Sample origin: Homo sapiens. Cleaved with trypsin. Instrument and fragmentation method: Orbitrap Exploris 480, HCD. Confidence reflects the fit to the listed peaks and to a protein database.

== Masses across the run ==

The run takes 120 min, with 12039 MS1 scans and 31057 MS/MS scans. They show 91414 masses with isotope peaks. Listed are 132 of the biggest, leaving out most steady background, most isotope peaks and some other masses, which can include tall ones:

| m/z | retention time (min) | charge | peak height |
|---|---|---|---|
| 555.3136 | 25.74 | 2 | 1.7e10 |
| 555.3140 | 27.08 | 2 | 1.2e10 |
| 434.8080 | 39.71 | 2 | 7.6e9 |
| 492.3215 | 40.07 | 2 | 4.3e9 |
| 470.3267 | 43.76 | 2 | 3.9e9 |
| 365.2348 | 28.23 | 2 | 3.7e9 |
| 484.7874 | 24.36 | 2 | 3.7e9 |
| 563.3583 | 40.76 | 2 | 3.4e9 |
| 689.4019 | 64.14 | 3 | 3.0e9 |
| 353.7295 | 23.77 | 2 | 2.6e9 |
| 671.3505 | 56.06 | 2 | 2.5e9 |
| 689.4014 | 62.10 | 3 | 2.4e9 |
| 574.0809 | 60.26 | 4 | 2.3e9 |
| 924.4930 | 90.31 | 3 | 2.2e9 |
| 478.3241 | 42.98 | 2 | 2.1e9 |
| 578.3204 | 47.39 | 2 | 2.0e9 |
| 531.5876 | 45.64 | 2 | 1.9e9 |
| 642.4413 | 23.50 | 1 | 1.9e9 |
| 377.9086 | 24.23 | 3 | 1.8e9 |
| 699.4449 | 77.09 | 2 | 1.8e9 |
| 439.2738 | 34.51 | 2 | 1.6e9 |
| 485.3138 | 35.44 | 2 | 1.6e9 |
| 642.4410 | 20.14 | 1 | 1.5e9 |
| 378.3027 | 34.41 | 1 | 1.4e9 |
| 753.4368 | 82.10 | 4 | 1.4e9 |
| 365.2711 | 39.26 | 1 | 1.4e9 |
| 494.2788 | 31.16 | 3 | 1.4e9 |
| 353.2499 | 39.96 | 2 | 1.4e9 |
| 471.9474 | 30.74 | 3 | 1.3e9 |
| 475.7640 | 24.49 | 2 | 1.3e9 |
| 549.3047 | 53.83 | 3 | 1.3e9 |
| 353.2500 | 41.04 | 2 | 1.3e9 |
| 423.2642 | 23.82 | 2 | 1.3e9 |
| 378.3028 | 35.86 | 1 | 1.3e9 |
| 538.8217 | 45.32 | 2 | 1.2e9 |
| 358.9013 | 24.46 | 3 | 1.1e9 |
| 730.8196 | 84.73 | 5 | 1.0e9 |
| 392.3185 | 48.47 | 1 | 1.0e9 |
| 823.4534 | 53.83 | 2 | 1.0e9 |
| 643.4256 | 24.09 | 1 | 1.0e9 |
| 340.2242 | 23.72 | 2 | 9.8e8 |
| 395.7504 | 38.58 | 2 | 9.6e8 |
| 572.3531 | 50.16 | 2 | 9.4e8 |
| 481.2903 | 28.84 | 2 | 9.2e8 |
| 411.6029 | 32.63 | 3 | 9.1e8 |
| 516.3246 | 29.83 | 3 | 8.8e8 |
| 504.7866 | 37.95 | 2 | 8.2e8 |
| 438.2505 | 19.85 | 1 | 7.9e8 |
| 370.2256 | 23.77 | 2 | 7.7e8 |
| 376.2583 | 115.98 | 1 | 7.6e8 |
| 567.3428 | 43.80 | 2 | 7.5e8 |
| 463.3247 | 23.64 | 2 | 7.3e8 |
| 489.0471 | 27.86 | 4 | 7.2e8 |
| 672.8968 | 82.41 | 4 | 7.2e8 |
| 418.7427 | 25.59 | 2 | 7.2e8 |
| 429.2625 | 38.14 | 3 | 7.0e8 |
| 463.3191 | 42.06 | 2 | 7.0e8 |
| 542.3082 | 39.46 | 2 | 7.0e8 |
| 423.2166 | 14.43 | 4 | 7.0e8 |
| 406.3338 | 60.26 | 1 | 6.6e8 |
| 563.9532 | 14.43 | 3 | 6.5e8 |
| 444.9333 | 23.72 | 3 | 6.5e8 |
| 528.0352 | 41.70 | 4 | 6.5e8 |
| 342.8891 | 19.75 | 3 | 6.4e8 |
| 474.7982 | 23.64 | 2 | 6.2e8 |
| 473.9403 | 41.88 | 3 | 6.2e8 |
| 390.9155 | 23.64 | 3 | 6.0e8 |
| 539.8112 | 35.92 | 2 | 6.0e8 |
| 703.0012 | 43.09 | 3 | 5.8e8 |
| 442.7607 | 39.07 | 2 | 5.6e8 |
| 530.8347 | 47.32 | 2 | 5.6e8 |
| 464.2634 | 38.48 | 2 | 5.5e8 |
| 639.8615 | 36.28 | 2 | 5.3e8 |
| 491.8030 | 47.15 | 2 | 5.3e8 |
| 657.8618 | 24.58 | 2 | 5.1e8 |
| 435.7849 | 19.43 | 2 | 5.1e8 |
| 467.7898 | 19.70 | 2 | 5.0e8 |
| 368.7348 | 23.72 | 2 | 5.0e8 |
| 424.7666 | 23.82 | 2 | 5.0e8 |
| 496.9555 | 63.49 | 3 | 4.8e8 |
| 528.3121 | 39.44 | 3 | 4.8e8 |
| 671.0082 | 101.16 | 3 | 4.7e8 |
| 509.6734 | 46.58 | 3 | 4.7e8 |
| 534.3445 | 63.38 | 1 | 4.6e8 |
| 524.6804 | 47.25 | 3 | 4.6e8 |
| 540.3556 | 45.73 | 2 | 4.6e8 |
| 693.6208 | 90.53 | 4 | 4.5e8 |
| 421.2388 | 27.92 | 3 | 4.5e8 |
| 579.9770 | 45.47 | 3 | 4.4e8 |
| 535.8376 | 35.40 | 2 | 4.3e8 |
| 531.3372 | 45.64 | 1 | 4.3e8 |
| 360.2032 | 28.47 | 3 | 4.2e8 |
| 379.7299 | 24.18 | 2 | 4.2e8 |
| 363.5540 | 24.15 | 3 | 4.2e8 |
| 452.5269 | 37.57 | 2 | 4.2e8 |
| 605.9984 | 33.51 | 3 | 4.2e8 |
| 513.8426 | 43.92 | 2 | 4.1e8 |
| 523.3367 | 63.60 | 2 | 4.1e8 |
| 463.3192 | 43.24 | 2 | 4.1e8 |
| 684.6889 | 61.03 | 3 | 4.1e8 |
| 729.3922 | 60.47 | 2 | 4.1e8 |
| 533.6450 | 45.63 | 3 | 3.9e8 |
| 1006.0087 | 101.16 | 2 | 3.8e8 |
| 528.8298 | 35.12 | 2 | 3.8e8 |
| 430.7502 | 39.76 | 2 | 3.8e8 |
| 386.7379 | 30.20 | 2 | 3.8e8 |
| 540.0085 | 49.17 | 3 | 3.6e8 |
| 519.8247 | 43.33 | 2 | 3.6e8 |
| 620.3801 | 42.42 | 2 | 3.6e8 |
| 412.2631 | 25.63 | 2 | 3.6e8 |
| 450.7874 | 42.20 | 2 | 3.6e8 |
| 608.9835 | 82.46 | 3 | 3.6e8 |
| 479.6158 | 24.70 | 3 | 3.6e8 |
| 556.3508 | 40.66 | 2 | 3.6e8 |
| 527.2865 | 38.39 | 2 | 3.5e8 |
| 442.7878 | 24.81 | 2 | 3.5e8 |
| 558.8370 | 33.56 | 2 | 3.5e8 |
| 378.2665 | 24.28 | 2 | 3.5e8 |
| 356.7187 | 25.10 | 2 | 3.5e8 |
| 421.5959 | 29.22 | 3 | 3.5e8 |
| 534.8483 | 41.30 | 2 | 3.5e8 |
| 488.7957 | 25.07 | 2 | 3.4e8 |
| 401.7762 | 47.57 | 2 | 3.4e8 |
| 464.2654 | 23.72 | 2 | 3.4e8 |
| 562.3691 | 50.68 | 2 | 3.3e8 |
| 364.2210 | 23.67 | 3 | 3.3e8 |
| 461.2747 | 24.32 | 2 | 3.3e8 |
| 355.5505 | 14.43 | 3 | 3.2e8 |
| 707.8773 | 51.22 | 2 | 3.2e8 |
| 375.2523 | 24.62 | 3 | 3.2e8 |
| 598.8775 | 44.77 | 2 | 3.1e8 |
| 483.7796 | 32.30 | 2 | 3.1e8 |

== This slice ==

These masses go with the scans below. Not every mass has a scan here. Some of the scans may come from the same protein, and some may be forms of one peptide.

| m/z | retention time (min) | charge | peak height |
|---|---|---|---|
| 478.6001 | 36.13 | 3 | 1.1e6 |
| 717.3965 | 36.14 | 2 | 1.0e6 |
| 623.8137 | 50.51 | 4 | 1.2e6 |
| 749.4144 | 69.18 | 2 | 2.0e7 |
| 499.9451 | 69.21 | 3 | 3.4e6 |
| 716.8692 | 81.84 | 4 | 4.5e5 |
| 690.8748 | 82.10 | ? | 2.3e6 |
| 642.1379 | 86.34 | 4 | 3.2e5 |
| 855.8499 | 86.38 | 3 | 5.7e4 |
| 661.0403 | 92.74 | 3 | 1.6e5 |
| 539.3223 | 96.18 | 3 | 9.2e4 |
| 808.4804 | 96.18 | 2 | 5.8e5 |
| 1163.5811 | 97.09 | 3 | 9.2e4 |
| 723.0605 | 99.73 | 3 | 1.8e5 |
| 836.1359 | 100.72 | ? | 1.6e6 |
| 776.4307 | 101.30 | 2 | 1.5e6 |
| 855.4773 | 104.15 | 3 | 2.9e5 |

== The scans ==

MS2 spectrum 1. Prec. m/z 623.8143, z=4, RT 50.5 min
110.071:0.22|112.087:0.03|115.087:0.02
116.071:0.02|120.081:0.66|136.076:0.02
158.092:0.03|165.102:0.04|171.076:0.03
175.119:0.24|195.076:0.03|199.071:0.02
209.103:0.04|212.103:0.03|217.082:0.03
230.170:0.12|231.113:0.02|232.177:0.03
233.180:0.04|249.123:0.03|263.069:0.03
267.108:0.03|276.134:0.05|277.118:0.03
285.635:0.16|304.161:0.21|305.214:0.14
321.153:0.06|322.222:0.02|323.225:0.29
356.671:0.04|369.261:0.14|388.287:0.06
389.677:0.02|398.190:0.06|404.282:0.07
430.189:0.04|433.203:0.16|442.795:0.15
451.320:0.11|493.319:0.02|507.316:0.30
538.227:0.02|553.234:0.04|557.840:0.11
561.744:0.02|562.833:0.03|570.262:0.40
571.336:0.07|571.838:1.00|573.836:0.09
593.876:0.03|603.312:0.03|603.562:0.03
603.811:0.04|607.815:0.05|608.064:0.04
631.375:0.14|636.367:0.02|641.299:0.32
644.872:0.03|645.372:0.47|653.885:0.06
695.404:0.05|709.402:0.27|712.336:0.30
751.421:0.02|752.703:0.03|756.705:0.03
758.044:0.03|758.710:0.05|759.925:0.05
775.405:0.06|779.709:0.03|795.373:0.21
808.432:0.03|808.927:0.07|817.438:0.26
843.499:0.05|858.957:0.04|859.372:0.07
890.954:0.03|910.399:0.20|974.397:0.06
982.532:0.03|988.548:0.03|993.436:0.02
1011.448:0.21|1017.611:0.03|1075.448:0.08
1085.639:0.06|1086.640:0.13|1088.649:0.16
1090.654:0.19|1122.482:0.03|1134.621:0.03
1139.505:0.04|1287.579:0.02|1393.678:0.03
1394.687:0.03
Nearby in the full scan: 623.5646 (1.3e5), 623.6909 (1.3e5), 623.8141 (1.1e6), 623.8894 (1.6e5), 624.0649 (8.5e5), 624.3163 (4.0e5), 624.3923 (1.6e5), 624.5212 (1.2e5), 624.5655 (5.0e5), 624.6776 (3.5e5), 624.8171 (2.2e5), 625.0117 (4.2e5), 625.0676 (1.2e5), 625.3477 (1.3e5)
Match: [+304.2071]-K[+304.2071]FEEFQTDM[+15.9949]AAHEER
Confidence in the match: very strong, 99%
From: Spectrin alpha chain, non-erythrocytic 1 (SPTAN1, Q13813)
Ion assignments: 110.07: immonium H, 112.09: immonium R-NH3, 120.08: immonium F, 158.09: y1-NH3, 175.12: y1, 199.07: internal TD-H2O, 209.10: internal AH, 217.08: internal TD, 263.07: internal DM[+15.9949], 267.11: internal HE, 276.13: internal FQ, 277.12: y4-NH3^2+, 285.64: y4^2+, 304.16: y2, 305.21: whole tag, 321.15: y5^2+, 356.67: y6^2+, 369.26: b1^2+, 398.19: y7-CH4SO^2+, 430.19: y7^2+, 433.20: y3, 442.80: b2^2+, 507.32: b3^2+, 538.23: y9^2+, 553.23: y4-NH3, 562.83: b4-H2O^2+, 570.26: y4, 571.84: b4^2+, 607.82: precursor-CH4SO^4+, 608.06: precursor-CH4SO^4+ 13C, 636.37: b5-H2O^2+, 641.30: y5, 645.37: b5^2+, 709.40: b6^2+, 712.34: y6, 759.93: b7^2+, 795.37: y7-CH4SO, 808.43: b8-H2O^2+, 808.93: b8-NH3^2+, 817.44: b8^2+, 859.37: y7, 890.95: b9^2+, 910.40: y8-CH4SO, 974.40: y8, 1011.45: y9-CH4SO, 1075.45: y9, 1139.51: y10-CH4SO

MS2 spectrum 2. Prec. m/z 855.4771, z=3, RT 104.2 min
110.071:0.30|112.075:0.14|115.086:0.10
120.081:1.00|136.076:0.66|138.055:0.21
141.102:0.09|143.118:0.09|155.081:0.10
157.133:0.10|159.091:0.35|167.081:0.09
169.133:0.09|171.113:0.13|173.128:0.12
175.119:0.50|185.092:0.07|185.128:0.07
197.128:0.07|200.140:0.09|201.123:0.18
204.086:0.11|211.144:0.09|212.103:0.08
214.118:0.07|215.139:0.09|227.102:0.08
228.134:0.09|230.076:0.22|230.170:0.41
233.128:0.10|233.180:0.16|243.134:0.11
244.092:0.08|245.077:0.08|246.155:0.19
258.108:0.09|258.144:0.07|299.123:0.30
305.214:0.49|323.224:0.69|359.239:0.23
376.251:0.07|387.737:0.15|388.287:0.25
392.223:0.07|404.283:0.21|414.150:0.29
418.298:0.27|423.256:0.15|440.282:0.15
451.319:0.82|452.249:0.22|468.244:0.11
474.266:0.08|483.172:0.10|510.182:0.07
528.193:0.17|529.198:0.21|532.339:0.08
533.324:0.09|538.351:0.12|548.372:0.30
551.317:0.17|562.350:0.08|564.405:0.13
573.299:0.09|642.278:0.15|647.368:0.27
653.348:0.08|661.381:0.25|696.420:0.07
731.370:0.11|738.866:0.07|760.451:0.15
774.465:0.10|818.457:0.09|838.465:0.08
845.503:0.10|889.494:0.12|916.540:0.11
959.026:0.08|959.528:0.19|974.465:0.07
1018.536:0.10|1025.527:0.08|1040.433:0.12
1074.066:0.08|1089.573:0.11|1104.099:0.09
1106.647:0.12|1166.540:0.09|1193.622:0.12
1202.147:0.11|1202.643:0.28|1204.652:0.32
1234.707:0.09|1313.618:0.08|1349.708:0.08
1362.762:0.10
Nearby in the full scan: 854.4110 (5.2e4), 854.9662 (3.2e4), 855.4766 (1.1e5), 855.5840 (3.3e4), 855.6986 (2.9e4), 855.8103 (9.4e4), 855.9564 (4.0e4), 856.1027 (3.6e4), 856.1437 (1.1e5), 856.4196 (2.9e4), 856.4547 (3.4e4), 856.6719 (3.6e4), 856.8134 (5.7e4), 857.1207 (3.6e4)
Match: [+304.2071]-LNDLEEALQQAK[+304.2071]EDLAR
Confidence in the match: very strong, 99%
From: Keratin, type II cytoskeletal 2 epidermal (KRT2, P35908) (or a close relative), a common contaminant
Ion assignments: 175.12: y1, 246.16: y2, 305.21: whole tag, 359.24: y3, 418.30: b1, 474.27: y4, 532.34: b2, 647.37: b3, 760.45: b4, 838.47: y12^2+, 889.49: b5, 959.53: y14^2+, 1018.54: b6, 1074.07: y16^2+, 1089.57: b7, 1106.65: y7, 1234.71: y8, 1362.76: y9

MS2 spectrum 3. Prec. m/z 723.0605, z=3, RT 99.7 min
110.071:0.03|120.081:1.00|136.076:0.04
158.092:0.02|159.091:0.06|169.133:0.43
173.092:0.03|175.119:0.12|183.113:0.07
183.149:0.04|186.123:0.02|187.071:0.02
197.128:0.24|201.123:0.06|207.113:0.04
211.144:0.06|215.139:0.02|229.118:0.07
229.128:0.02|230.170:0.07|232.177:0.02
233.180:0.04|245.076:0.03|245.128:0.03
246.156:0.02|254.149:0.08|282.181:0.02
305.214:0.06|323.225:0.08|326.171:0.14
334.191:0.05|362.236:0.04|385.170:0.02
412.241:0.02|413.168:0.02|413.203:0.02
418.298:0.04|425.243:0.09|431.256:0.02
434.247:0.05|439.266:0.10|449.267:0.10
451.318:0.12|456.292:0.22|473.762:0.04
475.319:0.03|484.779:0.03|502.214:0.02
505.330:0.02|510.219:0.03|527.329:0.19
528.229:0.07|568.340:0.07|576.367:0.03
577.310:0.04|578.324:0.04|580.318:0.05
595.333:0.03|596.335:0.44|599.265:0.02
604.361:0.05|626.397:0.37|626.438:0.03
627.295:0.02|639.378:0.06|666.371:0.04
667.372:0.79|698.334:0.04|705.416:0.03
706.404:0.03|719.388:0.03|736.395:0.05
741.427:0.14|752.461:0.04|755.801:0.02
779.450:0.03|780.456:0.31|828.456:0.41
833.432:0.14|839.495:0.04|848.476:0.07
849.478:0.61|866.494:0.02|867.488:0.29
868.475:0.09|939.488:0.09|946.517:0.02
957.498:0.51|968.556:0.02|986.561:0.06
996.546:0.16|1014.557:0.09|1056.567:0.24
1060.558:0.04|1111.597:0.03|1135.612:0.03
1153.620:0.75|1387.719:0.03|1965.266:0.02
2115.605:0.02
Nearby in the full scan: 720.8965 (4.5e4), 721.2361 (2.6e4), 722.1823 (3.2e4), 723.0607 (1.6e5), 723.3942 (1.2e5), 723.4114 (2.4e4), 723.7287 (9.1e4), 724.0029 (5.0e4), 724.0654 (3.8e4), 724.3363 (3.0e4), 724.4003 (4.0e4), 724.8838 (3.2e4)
Match: [+304.2071]-GSFALSFPVESDVAPIAR
Confidence in the match: very strong, 99%
From: Pregnancy zone protein (PZP, P20742)
Ion assignments: 120.08: immonium F, 158.09: y1-NH3, 169.13: internal PV-CO, 175.12: y1, 183.11: internal LS-H2O, 183.15: internal PI-CO, 197.13: internal PV, 201.12: internal LS, 211.14: internal PI, 229.12: internal VE, 229.13: y2-NH3, 245.13: internal FP, 246.16: y2, 282.18: internal API, 305.21: whole tag, 326.17: internal PVE, 362.24: b1, 413.20: internal PVES, 431.26: b2-H2O, 439.27: y4-NH3, 449.27: b2, 456.29: y4, 527.33: y5, 528.23: internal PVESD, 568.34: a3, 577.31: y11^2+, 578.32: b3-H2O, 596.34: b3, 626.40: y6, 627.30: internal PVESDV, 639.38: a4, 667.37: b4, 741.43: y7, 752.46: a5, 780.46: b5, 828.46: y8, 839.50: a6, 849.48: b6-H2O, 867.49: b6, 939.49: y9-H2O, 957.50: y9, 986.56: a7, 996.55: b7-H2O, 1014.56: b7, 1056.57: y10, 1135.61: y11-H2O, 1153.62: y11, 1387.72: y13

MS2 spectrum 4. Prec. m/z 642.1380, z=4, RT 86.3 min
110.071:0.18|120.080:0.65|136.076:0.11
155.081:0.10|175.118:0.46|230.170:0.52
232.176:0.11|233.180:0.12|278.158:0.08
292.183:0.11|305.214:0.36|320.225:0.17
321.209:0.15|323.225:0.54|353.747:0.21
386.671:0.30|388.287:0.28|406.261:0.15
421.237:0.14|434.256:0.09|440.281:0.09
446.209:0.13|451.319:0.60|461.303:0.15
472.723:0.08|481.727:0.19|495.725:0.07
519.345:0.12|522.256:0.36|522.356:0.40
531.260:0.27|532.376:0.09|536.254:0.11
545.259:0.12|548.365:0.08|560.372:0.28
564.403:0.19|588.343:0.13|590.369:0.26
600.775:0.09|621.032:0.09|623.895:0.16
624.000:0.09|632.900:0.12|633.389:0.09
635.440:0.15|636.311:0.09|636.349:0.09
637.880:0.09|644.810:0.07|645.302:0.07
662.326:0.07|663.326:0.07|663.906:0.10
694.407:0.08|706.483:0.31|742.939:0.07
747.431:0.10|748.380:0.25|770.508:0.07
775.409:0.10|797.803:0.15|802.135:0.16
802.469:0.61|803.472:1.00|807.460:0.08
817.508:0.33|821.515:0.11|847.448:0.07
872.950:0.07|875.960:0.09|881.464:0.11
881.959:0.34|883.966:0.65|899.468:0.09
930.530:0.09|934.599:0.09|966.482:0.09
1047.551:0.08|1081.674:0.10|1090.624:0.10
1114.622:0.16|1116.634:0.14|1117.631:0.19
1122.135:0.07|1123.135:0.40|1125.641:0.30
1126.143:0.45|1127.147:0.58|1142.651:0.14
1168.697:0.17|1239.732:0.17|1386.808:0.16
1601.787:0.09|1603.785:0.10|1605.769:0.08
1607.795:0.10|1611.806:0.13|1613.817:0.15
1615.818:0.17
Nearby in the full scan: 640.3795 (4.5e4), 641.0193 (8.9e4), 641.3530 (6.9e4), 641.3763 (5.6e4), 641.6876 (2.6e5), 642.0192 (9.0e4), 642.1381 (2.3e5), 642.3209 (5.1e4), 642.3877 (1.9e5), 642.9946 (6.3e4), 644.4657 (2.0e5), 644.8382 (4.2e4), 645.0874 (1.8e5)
Match: [+304.2071]-TLNNK[+304.2071]FASFIDK[+304.2071]VR
Confidence in the match: very strong, 99%
From: Keratin, type II cytoskeletal 2 epidermal (KRT2, P35908) (or a close relative), a common contaminant
Ion assignments: 120.08: immonium F, 175.12: y1, 305.21: whole tag, 353.75: y3^2+, 406.26: b1, 519.35: b2, 590.37: b5^2+, 633.39: b3, 637.88: precursor-NH3^4+, 663.91: b6^2+, 706.48: y3, 742.94: b8^2+, 747.43: b4, 797.80: b13^3+, 807.46: b9-H2O^2+, 821.52: y4, 930.53: b11^2+, 934.60: y5, 1081.67: y6, 1168.70: y7, 1239.73: y8, 1386.81: y9

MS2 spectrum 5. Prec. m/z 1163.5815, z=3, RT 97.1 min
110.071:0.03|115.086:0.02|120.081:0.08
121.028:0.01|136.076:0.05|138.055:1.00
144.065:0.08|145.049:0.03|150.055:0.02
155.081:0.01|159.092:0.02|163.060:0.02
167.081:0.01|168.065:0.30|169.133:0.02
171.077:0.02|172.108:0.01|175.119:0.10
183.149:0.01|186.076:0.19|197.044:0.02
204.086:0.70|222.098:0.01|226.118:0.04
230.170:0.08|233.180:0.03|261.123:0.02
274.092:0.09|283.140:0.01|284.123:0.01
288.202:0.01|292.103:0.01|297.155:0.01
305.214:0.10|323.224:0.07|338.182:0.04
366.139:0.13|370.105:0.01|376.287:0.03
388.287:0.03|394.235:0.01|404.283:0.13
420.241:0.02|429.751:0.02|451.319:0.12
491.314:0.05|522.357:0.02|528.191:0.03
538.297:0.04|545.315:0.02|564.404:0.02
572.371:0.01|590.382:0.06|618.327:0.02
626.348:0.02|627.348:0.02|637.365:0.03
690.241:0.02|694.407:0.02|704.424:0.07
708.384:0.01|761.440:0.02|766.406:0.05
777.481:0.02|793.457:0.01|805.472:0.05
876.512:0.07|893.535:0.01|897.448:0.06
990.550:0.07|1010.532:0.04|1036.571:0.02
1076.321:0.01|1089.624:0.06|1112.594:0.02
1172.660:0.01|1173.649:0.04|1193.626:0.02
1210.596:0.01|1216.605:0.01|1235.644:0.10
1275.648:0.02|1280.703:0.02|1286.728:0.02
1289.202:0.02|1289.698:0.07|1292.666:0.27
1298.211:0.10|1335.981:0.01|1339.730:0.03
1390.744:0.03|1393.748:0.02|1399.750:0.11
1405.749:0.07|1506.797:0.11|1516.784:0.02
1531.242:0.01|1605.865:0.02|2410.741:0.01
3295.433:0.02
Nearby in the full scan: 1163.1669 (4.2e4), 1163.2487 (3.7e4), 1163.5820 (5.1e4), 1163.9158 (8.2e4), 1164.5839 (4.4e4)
Match: [+304.2071]-VSVNTANVTLGPQLMEVTVYR plus an N-glycan near 892 Da; its composition is open, taking the precursor as the M+1 isotope peak
Confidence in the match: strong, 90%
From: Transmembrane glycoprotein NMB (GPNMB, Q14956)
Ion assignments: 136.08: immonium Y, 138.06: HexNAc fragment, 144.07: HexNAc fragment, 155.08: internal GP, 168.07: HexNAc-2H2O, 175.12: y1, 186.08: HexNAc-H2O, 204.09: HexNAc, 226.12: internal PQ, 283.14: internal GPQ, 305.21: whole tag, 338.18: y2, 366.14: HexHexNAc, 376.29: a1, 404.28: b1, 491.31: b2, 528.19: Hex2HexNAc, 538.30: y4, 572.37: b3-H2O, 590.38: b3, 618.33: y10^2+, 637.37: y5, 704.42: b4, 766.41: y6, 777.48: a5, 805.47: b5, 876.51: b6, 897.45: y7, 990.55: b7, 1010.53: y8, 1089.62: b8, 1172.66: b9-H2O, 1173.65: b9-NH3, 1235.64: y10, 1275.65: y11-NH3, 1286.73: b10-NH3, 1292.67: y11, 1298.21: Y0^2+, 1399.75: Y1^2+, 1405.75: y12, 1506.80: y13, 1605.87: y14

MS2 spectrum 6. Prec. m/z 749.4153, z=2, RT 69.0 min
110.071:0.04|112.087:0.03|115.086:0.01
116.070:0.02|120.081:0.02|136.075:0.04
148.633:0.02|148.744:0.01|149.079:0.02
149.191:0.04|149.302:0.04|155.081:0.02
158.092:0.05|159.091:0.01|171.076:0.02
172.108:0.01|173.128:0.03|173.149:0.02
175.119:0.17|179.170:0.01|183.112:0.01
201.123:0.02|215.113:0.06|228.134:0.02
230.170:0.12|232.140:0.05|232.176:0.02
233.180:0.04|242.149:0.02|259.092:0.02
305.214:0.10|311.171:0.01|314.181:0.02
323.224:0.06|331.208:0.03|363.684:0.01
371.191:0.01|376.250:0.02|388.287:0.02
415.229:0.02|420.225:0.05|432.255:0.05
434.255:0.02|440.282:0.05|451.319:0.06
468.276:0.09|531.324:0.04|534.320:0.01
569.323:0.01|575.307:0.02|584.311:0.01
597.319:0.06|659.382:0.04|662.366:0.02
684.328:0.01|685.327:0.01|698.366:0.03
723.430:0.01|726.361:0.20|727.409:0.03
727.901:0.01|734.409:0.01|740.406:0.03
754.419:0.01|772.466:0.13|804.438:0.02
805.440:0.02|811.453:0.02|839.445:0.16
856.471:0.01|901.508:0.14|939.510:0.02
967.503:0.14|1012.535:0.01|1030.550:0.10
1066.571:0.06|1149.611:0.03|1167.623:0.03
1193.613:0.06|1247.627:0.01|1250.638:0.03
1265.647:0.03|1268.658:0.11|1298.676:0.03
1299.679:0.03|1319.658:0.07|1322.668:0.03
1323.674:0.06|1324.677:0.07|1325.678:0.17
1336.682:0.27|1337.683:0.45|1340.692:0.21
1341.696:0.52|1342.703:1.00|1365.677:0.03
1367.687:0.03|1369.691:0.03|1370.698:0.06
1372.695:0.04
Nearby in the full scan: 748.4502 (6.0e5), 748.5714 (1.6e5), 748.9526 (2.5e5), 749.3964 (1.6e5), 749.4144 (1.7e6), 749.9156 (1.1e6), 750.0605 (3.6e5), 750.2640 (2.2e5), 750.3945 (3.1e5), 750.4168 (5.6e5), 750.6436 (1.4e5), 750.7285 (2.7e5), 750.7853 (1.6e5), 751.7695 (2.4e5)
Match: [+304.2071]-YEELQVTVGR
Confidence in the match: very strong, 99%
From: Keratin, type II cytoskeletal 2 epidermal (KRT2, P35908) (or a close relative), a common contaminant
Ion assignments: 112.09: immonium R-NH3, 136.08: immonium Y, 158.09: y1-NH3, 175.12: y1, 215.11: y2-NH3, 232.14: y2, 305.21: whole tag, 314.18: y3-NH3, 331.21: y3, 371.19: internal ELQ, 415.23: y4-NH3, 432.26: y4, 440.28: a1, 468.28: b1, 531.32: y5, 569.32: a2, 597.32: b2, 659.38: y6, 698.37: a3, 726.36: b3, 740.41: precursor-H2O^2+, 772.47: y7, 811.45: a4, 839.45: b4, 901.51: y8, 939.51: a5, 967.50: b5, 1012.54: y9-H2O, 1030.55: y9, 1066.57: b6, 1149.61: b7-H2O, 1167.62: b7

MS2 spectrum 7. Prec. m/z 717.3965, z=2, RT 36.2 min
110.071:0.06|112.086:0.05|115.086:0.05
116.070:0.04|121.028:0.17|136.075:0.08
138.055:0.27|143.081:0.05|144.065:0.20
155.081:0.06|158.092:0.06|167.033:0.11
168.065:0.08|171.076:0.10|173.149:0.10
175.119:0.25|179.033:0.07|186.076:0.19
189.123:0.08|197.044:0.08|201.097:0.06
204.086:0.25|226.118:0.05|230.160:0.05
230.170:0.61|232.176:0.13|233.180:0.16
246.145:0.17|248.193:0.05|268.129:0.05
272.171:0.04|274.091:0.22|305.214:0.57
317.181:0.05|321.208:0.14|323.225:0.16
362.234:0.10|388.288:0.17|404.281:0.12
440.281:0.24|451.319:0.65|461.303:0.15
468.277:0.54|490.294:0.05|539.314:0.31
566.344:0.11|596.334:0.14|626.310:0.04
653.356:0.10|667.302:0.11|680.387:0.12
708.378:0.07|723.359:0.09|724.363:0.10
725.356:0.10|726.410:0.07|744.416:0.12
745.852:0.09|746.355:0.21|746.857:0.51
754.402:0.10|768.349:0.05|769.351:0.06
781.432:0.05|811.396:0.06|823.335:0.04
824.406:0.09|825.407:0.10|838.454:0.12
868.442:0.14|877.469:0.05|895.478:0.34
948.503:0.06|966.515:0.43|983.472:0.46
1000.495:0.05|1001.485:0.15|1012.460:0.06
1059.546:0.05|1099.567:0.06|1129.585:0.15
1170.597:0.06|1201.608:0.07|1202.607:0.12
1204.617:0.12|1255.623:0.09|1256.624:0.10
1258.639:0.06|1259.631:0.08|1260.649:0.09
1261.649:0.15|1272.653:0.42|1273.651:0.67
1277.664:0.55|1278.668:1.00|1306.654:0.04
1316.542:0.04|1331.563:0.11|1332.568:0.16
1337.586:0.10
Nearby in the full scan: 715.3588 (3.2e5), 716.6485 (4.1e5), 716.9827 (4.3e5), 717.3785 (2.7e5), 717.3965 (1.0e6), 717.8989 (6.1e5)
Match: [+304.2071]-YAGGTNDK[+304.2071]
Confidence in the match: very strong, 99%
From: Heme-binding protein 1 (HEBP1, Q9NRV9)
Ion assignments: 136.08: immonium Y, 305.21: whole tag, 440.28: a1, 451.32: y1, 468.28: b1, 539.31: b2, 566.34: y2, 596.33: b3, 653.36: b4, 680.39: y3, 726.41: a5, 754.40: b5, 781.43: y4, 838.45: y5, 868.44: b6, 877.47: y6-H2O, 895.48: y6, 948.50: y7-H2O, 966.52: y7, 983.47: b7

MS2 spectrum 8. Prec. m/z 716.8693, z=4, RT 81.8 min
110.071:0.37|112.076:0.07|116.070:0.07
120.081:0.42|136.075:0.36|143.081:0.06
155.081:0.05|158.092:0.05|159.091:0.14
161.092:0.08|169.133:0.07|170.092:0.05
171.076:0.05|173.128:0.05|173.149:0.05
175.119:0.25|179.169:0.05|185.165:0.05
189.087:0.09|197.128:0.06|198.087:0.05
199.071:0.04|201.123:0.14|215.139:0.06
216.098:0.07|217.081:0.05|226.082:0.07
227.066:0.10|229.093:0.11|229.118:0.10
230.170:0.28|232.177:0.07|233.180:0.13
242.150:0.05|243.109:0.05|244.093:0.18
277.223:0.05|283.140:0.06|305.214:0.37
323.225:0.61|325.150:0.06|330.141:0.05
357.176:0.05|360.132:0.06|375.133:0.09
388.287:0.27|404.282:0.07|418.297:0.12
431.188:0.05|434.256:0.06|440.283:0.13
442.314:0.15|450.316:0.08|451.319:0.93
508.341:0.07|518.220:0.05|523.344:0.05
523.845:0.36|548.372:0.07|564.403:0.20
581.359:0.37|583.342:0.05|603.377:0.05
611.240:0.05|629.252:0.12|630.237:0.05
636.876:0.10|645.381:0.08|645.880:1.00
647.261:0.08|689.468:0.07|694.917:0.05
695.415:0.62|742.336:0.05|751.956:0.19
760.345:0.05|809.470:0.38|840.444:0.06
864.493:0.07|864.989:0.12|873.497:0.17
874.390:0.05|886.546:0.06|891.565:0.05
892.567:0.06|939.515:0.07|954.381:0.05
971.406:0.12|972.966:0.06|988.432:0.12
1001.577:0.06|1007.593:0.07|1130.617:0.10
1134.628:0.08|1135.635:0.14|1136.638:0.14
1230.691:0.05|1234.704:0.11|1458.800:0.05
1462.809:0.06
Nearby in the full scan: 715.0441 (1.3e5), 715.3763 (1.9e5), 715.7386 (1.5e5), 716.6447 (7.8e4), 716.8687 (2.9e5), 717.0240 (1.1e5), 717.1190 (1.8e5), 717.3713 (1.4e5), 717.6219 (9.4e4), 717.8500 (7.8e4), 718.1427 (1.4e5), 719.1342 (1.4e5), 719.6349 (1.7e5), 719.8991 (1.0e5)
Match: TSQNSELNNMQDLVEDYK[+304.2071]K[+304.2071]
Confidence in the match: very strong, 99%
From: Keratin, type II cytoskeletal 2 epidermal (KRT2, P35908) (or a close relative), a common contaminant
Ion assignments: 136.08: immonium Y, 161.09: a2, 171.08: b2-H2O, 189.09: b2, 198.09: internal SQ-H2O, 199.07: internal SE-H2O, 201.12: internal DL-CO, 216.10: internal SQ, 217.08: internal SE, 229.09: internal NN, 229.12: internal DL, 243.11: internal QN, 244.09: internal QD, 305.21: whole tag, 330.14: internal SQN, 357.18: internal ELN, 360.13: internal NNM, 375.13: internal MQD, 431.19: b4, 442.31: y2^2+, 451.32: y1, 518.22: b5, 523.85: y3^2+, 581.36: y4^2+, 629.25: b6-H2O, 630.24: b6-NH3, 636.88: y5-H2O^2+, 645.88: y5^2+, 647.26: b6, 695.42: y6^2+, 742.34: b7-H2O, 751.96: y7^2+, 760.35: b7, 809.47: y8^2+, 840.44: internal EDYK[+304.2071], 864.49: y9-H2O^2+, 864.99: y9-NH3^2+, 873.50: y9^2+, 874.39: b8, 971.41: b9-NH3, 988.43: b9

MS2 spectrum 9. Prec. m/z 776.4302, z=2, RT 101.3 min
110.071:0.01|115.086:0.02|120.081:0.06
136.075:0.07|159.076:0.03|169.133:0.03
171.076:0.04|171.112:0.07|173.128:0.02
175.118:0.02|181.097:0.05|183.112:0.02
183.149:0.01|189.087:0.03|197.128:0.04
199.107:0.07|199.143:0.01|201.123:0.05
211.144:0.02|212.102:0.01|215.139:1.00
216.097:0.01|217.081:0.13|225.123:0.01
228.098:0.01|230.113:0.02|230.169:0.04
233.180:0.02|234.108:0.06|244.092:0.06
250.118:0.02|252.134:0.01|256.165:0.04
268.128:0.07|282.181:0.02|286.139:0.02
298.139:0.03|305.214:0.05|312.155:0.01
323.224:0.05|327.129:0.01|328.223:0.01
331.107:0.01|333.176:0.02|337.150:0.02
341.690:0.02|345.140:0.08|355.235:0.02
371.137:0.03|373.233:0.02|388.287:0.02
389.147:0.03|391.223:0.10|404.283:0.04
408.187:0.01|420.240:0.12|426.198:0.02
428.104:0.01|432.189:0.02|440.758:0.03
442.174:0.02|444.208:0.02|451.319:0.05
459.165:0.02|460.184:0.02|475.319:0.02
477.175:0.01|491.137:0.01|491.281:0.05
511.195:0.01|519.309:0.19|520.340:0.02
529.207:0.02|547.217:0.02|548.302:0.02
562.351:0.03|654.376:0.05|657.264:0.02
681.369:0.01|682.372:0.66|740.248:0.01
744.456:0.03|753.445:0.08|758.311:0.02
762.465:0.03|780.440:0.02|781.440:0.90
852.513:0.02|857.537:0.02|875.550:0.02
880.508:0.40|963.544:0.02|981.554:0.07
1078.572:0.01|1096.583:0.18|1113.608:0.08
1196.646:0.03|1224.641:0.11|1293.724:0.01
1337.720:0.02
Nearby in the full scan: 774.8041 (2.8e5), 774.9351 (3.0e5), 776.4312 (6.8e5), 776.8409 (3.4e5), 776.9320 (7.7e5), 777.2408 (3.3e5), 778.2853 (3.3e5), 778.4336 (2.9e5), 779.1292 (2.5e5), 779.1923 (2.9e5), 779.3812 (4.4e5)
Match: [+304.2071]-DVYVVTDQIPV
Confidence in the match: very strong, 99%
From: Transmembrane glycoprotein NMB (GPNMB, Q14956)
Ion assignments: 136.08: immonium Y, 173.13: internal VT-CO, 183.11: internal VT-H2O, 183.15: internal IP-CO, 189.09: internal TD-CO, 197.13: y2-H2O, 199.14: internal VV, 201.12: internal VT, 211.14: internal IP, 215.14: y2, 216.10: internal DQ-CO, 217.08: internal TD, 244.09: internal DQ, 305.21: whole tag, 327.13: internal TDQ-H2O, 328.22: y3, 345.14: internal TDQ, 420.24: b1, 444.21: internal VTDQ, 519.31: b2, 654.38: a3, 682.37: b3, 753.45: a4, 781.44: b4, 852.51: a5, 880.51: b5, 963.54: b6-H2O, 981.55: b6, 1078.57: b7-H2O, 1096.58: b7, 1196.65: a8, 1224.64: b8, 1337.72: b9

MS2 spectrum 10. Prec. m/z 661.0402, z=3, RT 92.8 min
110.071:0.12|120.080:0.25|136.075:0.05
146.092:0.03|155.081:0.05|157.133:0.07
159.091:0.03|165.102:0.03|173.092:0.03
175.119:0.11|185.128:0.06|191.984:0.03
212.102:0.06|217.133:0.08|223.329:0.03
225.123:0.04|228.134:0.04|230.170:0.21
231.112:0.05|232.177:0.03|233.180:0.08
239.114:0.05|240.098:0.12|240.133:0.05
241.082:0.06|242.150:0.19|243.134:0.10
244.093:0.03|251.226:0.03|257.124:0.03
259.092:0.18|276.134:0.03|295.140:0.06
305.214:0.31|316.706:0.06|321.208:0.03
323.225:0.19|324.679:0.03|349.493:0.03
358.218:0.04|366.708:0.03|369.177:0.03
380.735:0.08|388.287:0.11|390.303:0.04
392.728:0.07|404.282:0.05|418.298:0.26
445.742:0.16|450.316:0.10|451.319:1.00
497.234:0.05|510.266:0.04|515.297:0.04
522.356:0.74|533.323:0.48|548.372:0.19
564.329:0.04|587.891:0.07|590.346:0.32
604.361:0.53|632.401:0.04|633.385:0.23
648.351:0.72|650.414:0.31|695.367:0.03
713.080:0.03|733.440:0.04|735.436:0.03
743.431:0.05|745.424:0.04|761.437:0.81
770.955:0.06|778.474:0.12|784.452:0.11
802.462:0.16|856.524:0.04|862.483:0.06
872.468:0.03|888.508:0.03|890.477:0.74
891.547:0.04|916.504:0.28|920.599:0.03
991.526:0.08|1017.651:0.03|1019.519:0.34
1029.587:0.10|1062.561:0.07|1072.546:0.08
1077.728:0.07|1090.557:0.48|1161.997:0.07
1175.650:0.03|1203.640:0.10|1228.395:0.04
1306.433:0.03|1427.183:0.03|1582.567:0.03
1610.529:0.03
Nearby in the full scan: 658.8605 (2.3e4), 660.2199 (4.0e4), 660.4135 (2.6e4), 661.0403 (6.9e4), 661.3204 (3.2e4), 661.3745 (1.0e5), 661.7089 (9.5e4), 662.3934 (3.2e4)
Match: [+304.2071]-LN[+0.9840]DLEEALQQAK[+304.2071]
Confidence in the match: very strong, 99%
From: Keratin, type II cytoskeletal 2 epidermal (KRT2, P35908) (or a close relative), a common contaminant
Ion assignments: 157.13: internal AL-CO, 185.13: internal AL, 225.12: internal LE-H2O, 241.08: internal EE-H2O, 242.15: internal LQ, 243.13: internal LE, 257.12: internal QQ, 259.09: internal EE, 305.21: whole tag, 390.30: a1, 418.30: b1, 451.32: y1, 522.36: y2, 533.32: b2, 632.40: y3-H2O, 633.39: y3-NH3, 648.35: b3, 650.41: y3, 733.44: a4, 743.43: b4-H2O, 761.44: b4, 778.47: y4, 862.48: a5, 872.47: b5-H2O, 890.48: b5, 991.53: a6, 1019.52: b6, 1062.56: a7, 1072.55: b7-H2O, 1090.56: b7, 1175.65: a8, 1203.64: b8

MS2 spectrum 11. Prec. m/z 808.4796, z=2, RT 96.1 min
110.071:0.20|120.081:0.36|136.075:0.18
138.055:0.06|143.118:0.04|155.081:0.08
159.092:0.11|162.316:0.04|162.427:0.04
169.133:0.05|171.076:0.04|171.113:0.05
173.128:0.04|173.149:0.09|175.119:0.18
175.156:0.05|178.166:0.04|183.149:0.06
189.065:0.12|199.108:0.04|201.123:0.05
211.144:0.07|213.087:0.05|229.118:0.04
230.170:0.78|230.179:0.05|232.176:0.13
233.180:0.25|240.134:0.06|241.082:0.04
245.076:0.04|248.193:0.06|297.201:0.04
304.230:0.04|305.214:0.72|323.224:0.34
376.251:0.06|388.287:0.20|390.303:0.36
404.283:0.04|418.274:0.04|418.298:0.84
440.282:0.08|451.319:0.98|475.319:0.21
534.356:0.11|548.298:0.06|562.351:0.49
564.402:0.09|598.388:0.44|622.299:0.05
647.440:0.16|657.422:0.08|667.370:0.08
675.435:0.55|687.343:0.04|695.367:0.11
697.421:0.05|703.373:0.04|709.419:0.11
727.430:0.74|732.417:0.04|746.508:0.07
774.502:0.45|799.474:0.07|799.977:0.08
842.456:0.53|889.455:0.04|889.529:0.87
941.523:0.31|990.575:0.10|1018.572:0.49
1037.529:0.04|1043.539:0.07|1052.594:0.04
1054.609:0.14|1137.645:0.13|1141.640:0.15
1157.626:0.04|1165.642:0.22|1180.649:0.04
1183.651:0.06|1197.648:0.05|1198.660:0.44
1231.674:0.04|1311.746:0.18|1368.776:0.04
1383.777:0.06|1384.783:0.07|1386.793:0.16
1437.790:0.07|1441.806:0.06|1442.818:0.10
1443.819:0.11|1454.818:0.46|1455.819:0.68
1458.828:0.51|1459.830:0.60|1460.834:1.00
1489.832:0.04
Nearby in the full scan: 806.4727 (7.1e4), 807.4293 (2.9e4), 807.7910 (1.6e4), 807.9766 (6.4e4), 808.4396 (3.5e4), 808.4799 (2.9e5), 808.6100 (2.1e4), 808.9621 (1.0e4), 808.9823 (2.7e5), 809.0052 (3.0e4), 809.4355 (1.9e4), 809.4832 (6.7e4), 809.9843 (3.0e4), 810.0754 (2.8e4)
Match: [+304.2071]-LGSLVDEFK[+304.2071]
Confidence in the match: very strong, 99%
From: X-ray repair cross-complementing protein 6 (XRCC6, P12956)
Ion assignments: 120.08: immonium F, 173.13: internal SL-CO, 201.12: internal SL, 245.08: internal DE, 305.21: whole tag, 390.30: a1, 418.30: b1, 451.32: y1, 475.32: b2, 534.36: a3, 562.35: b3, 598.39: y2, 647.44: a4, 657.42: b4-H2O, 675.44: b4, 709.42: y3-H2O, 727.43: y3, 746.51: a5, 774.50: b5, 799.47: precursor-H2O^2+, 799.98: precursor-H2O^2+ 13C, 842.46: y4, 889.53: b6, 941.52: y5, 990.58: a7, 1018.57: b7, 1054.61: y6, 1137.65: a8, 1141.64: y7, 1165.64: b8, 1180.65: y8-H2O, 1198.66: y8

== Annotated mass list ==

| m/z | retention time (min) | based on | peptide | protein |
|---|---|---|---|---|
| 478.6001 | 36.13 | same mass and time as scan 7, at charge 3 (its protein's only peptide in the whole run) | [+304.2071]-YAGGTNDK[+304.2071] | HEBP1 (rests on one peptide) |
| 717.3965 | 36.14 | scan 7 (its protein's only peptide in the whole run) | [+304.2071]-YAGGTNDK[+304.2071] | HEBP1 (rests on one peptide) |
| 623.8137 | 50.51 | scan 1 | [+304.2071]-K[+304.2071]FEEFQTDM[+15.9949]AAHEER | SPTAN1 |
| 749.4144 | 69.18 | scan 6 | [+304.2071]-YEELQVTVGR | KRT2 (or a close relative), a contaminant |
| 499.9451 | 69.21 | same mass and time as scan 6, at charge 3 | [+304.2071]-YEELQVTVGR | KRT2 (or a close relative), a contaminant |
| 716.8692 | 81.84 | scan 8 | TSQNSELNNMQDLVEDYK[+304.2071]K[+304.2071] | KRT2 (or a close relative), a contaminant |
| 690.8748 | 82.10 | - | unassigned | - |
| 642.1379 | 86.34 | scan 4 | [+304.2071]-TLNNK[+304.2071]FASFIDK[+304.2071]VR | KRT2 (or a close relative), a contaminant |
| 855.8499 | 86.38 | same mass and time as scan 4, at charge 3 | [+304.2071]-TLNNK[+304.2071]FASFIDK[+304.2071]VR | KRT2 (or a close relative), a contaminant |
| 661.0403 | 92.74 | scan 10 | [+304.2071]-LN[+0.9840]DLEEALQQAK[+304.2071] | KRT2 (or a close relative), a contaminant |
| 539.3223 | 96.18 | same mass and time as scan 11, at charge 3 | [+304.2071]-LGSLVDEFK[+304.2071] | XRCC6 |
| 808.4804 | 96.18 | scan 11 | [+304.2071]-LGSLVDEFK[+304.2071] | XRCC6 |
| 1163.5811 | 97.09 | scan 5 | [+304.2071]-VSVNTANVTLGPQLMEVTVYR carrying about 892 Da of N-glycan of unsettled composition, taking the precursor as the M+1 isotope peak | GPNMB |
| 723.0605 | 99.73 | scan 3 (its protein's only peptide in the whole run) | [+304.2071]-GSFALSFPVESDVAPIAR | PZP (rests on one peptide) |
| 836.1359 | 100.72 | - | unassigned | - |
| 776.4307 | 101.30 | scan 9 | [+304.2071]-DVYVVTDQIPV | GPNMB |
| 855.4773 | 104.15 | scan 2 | [+304.2071]-LNDLEEALQQAK[+304.2071]EDLAR | KRT2 (or a close relative), a contaminant |

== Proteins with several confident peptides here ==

- Scans 2, 4, 6, 8 and 10: 5 peptides of Keratin, type II cytoskeletal 2 epidermal (KRT2, P35908), a common contaminant. These scans cover residues 184-197, 248-266, 375-384 and 442-458 of its 639 residues. 1 of the peptides could also come from a close relative.
- Scans 5 and 9: 2 peptides of Transmembrane glycoprotein NMB (GPNMB, Q14956). These scans cover residues 194-214 and 228-238 of its 572 residues.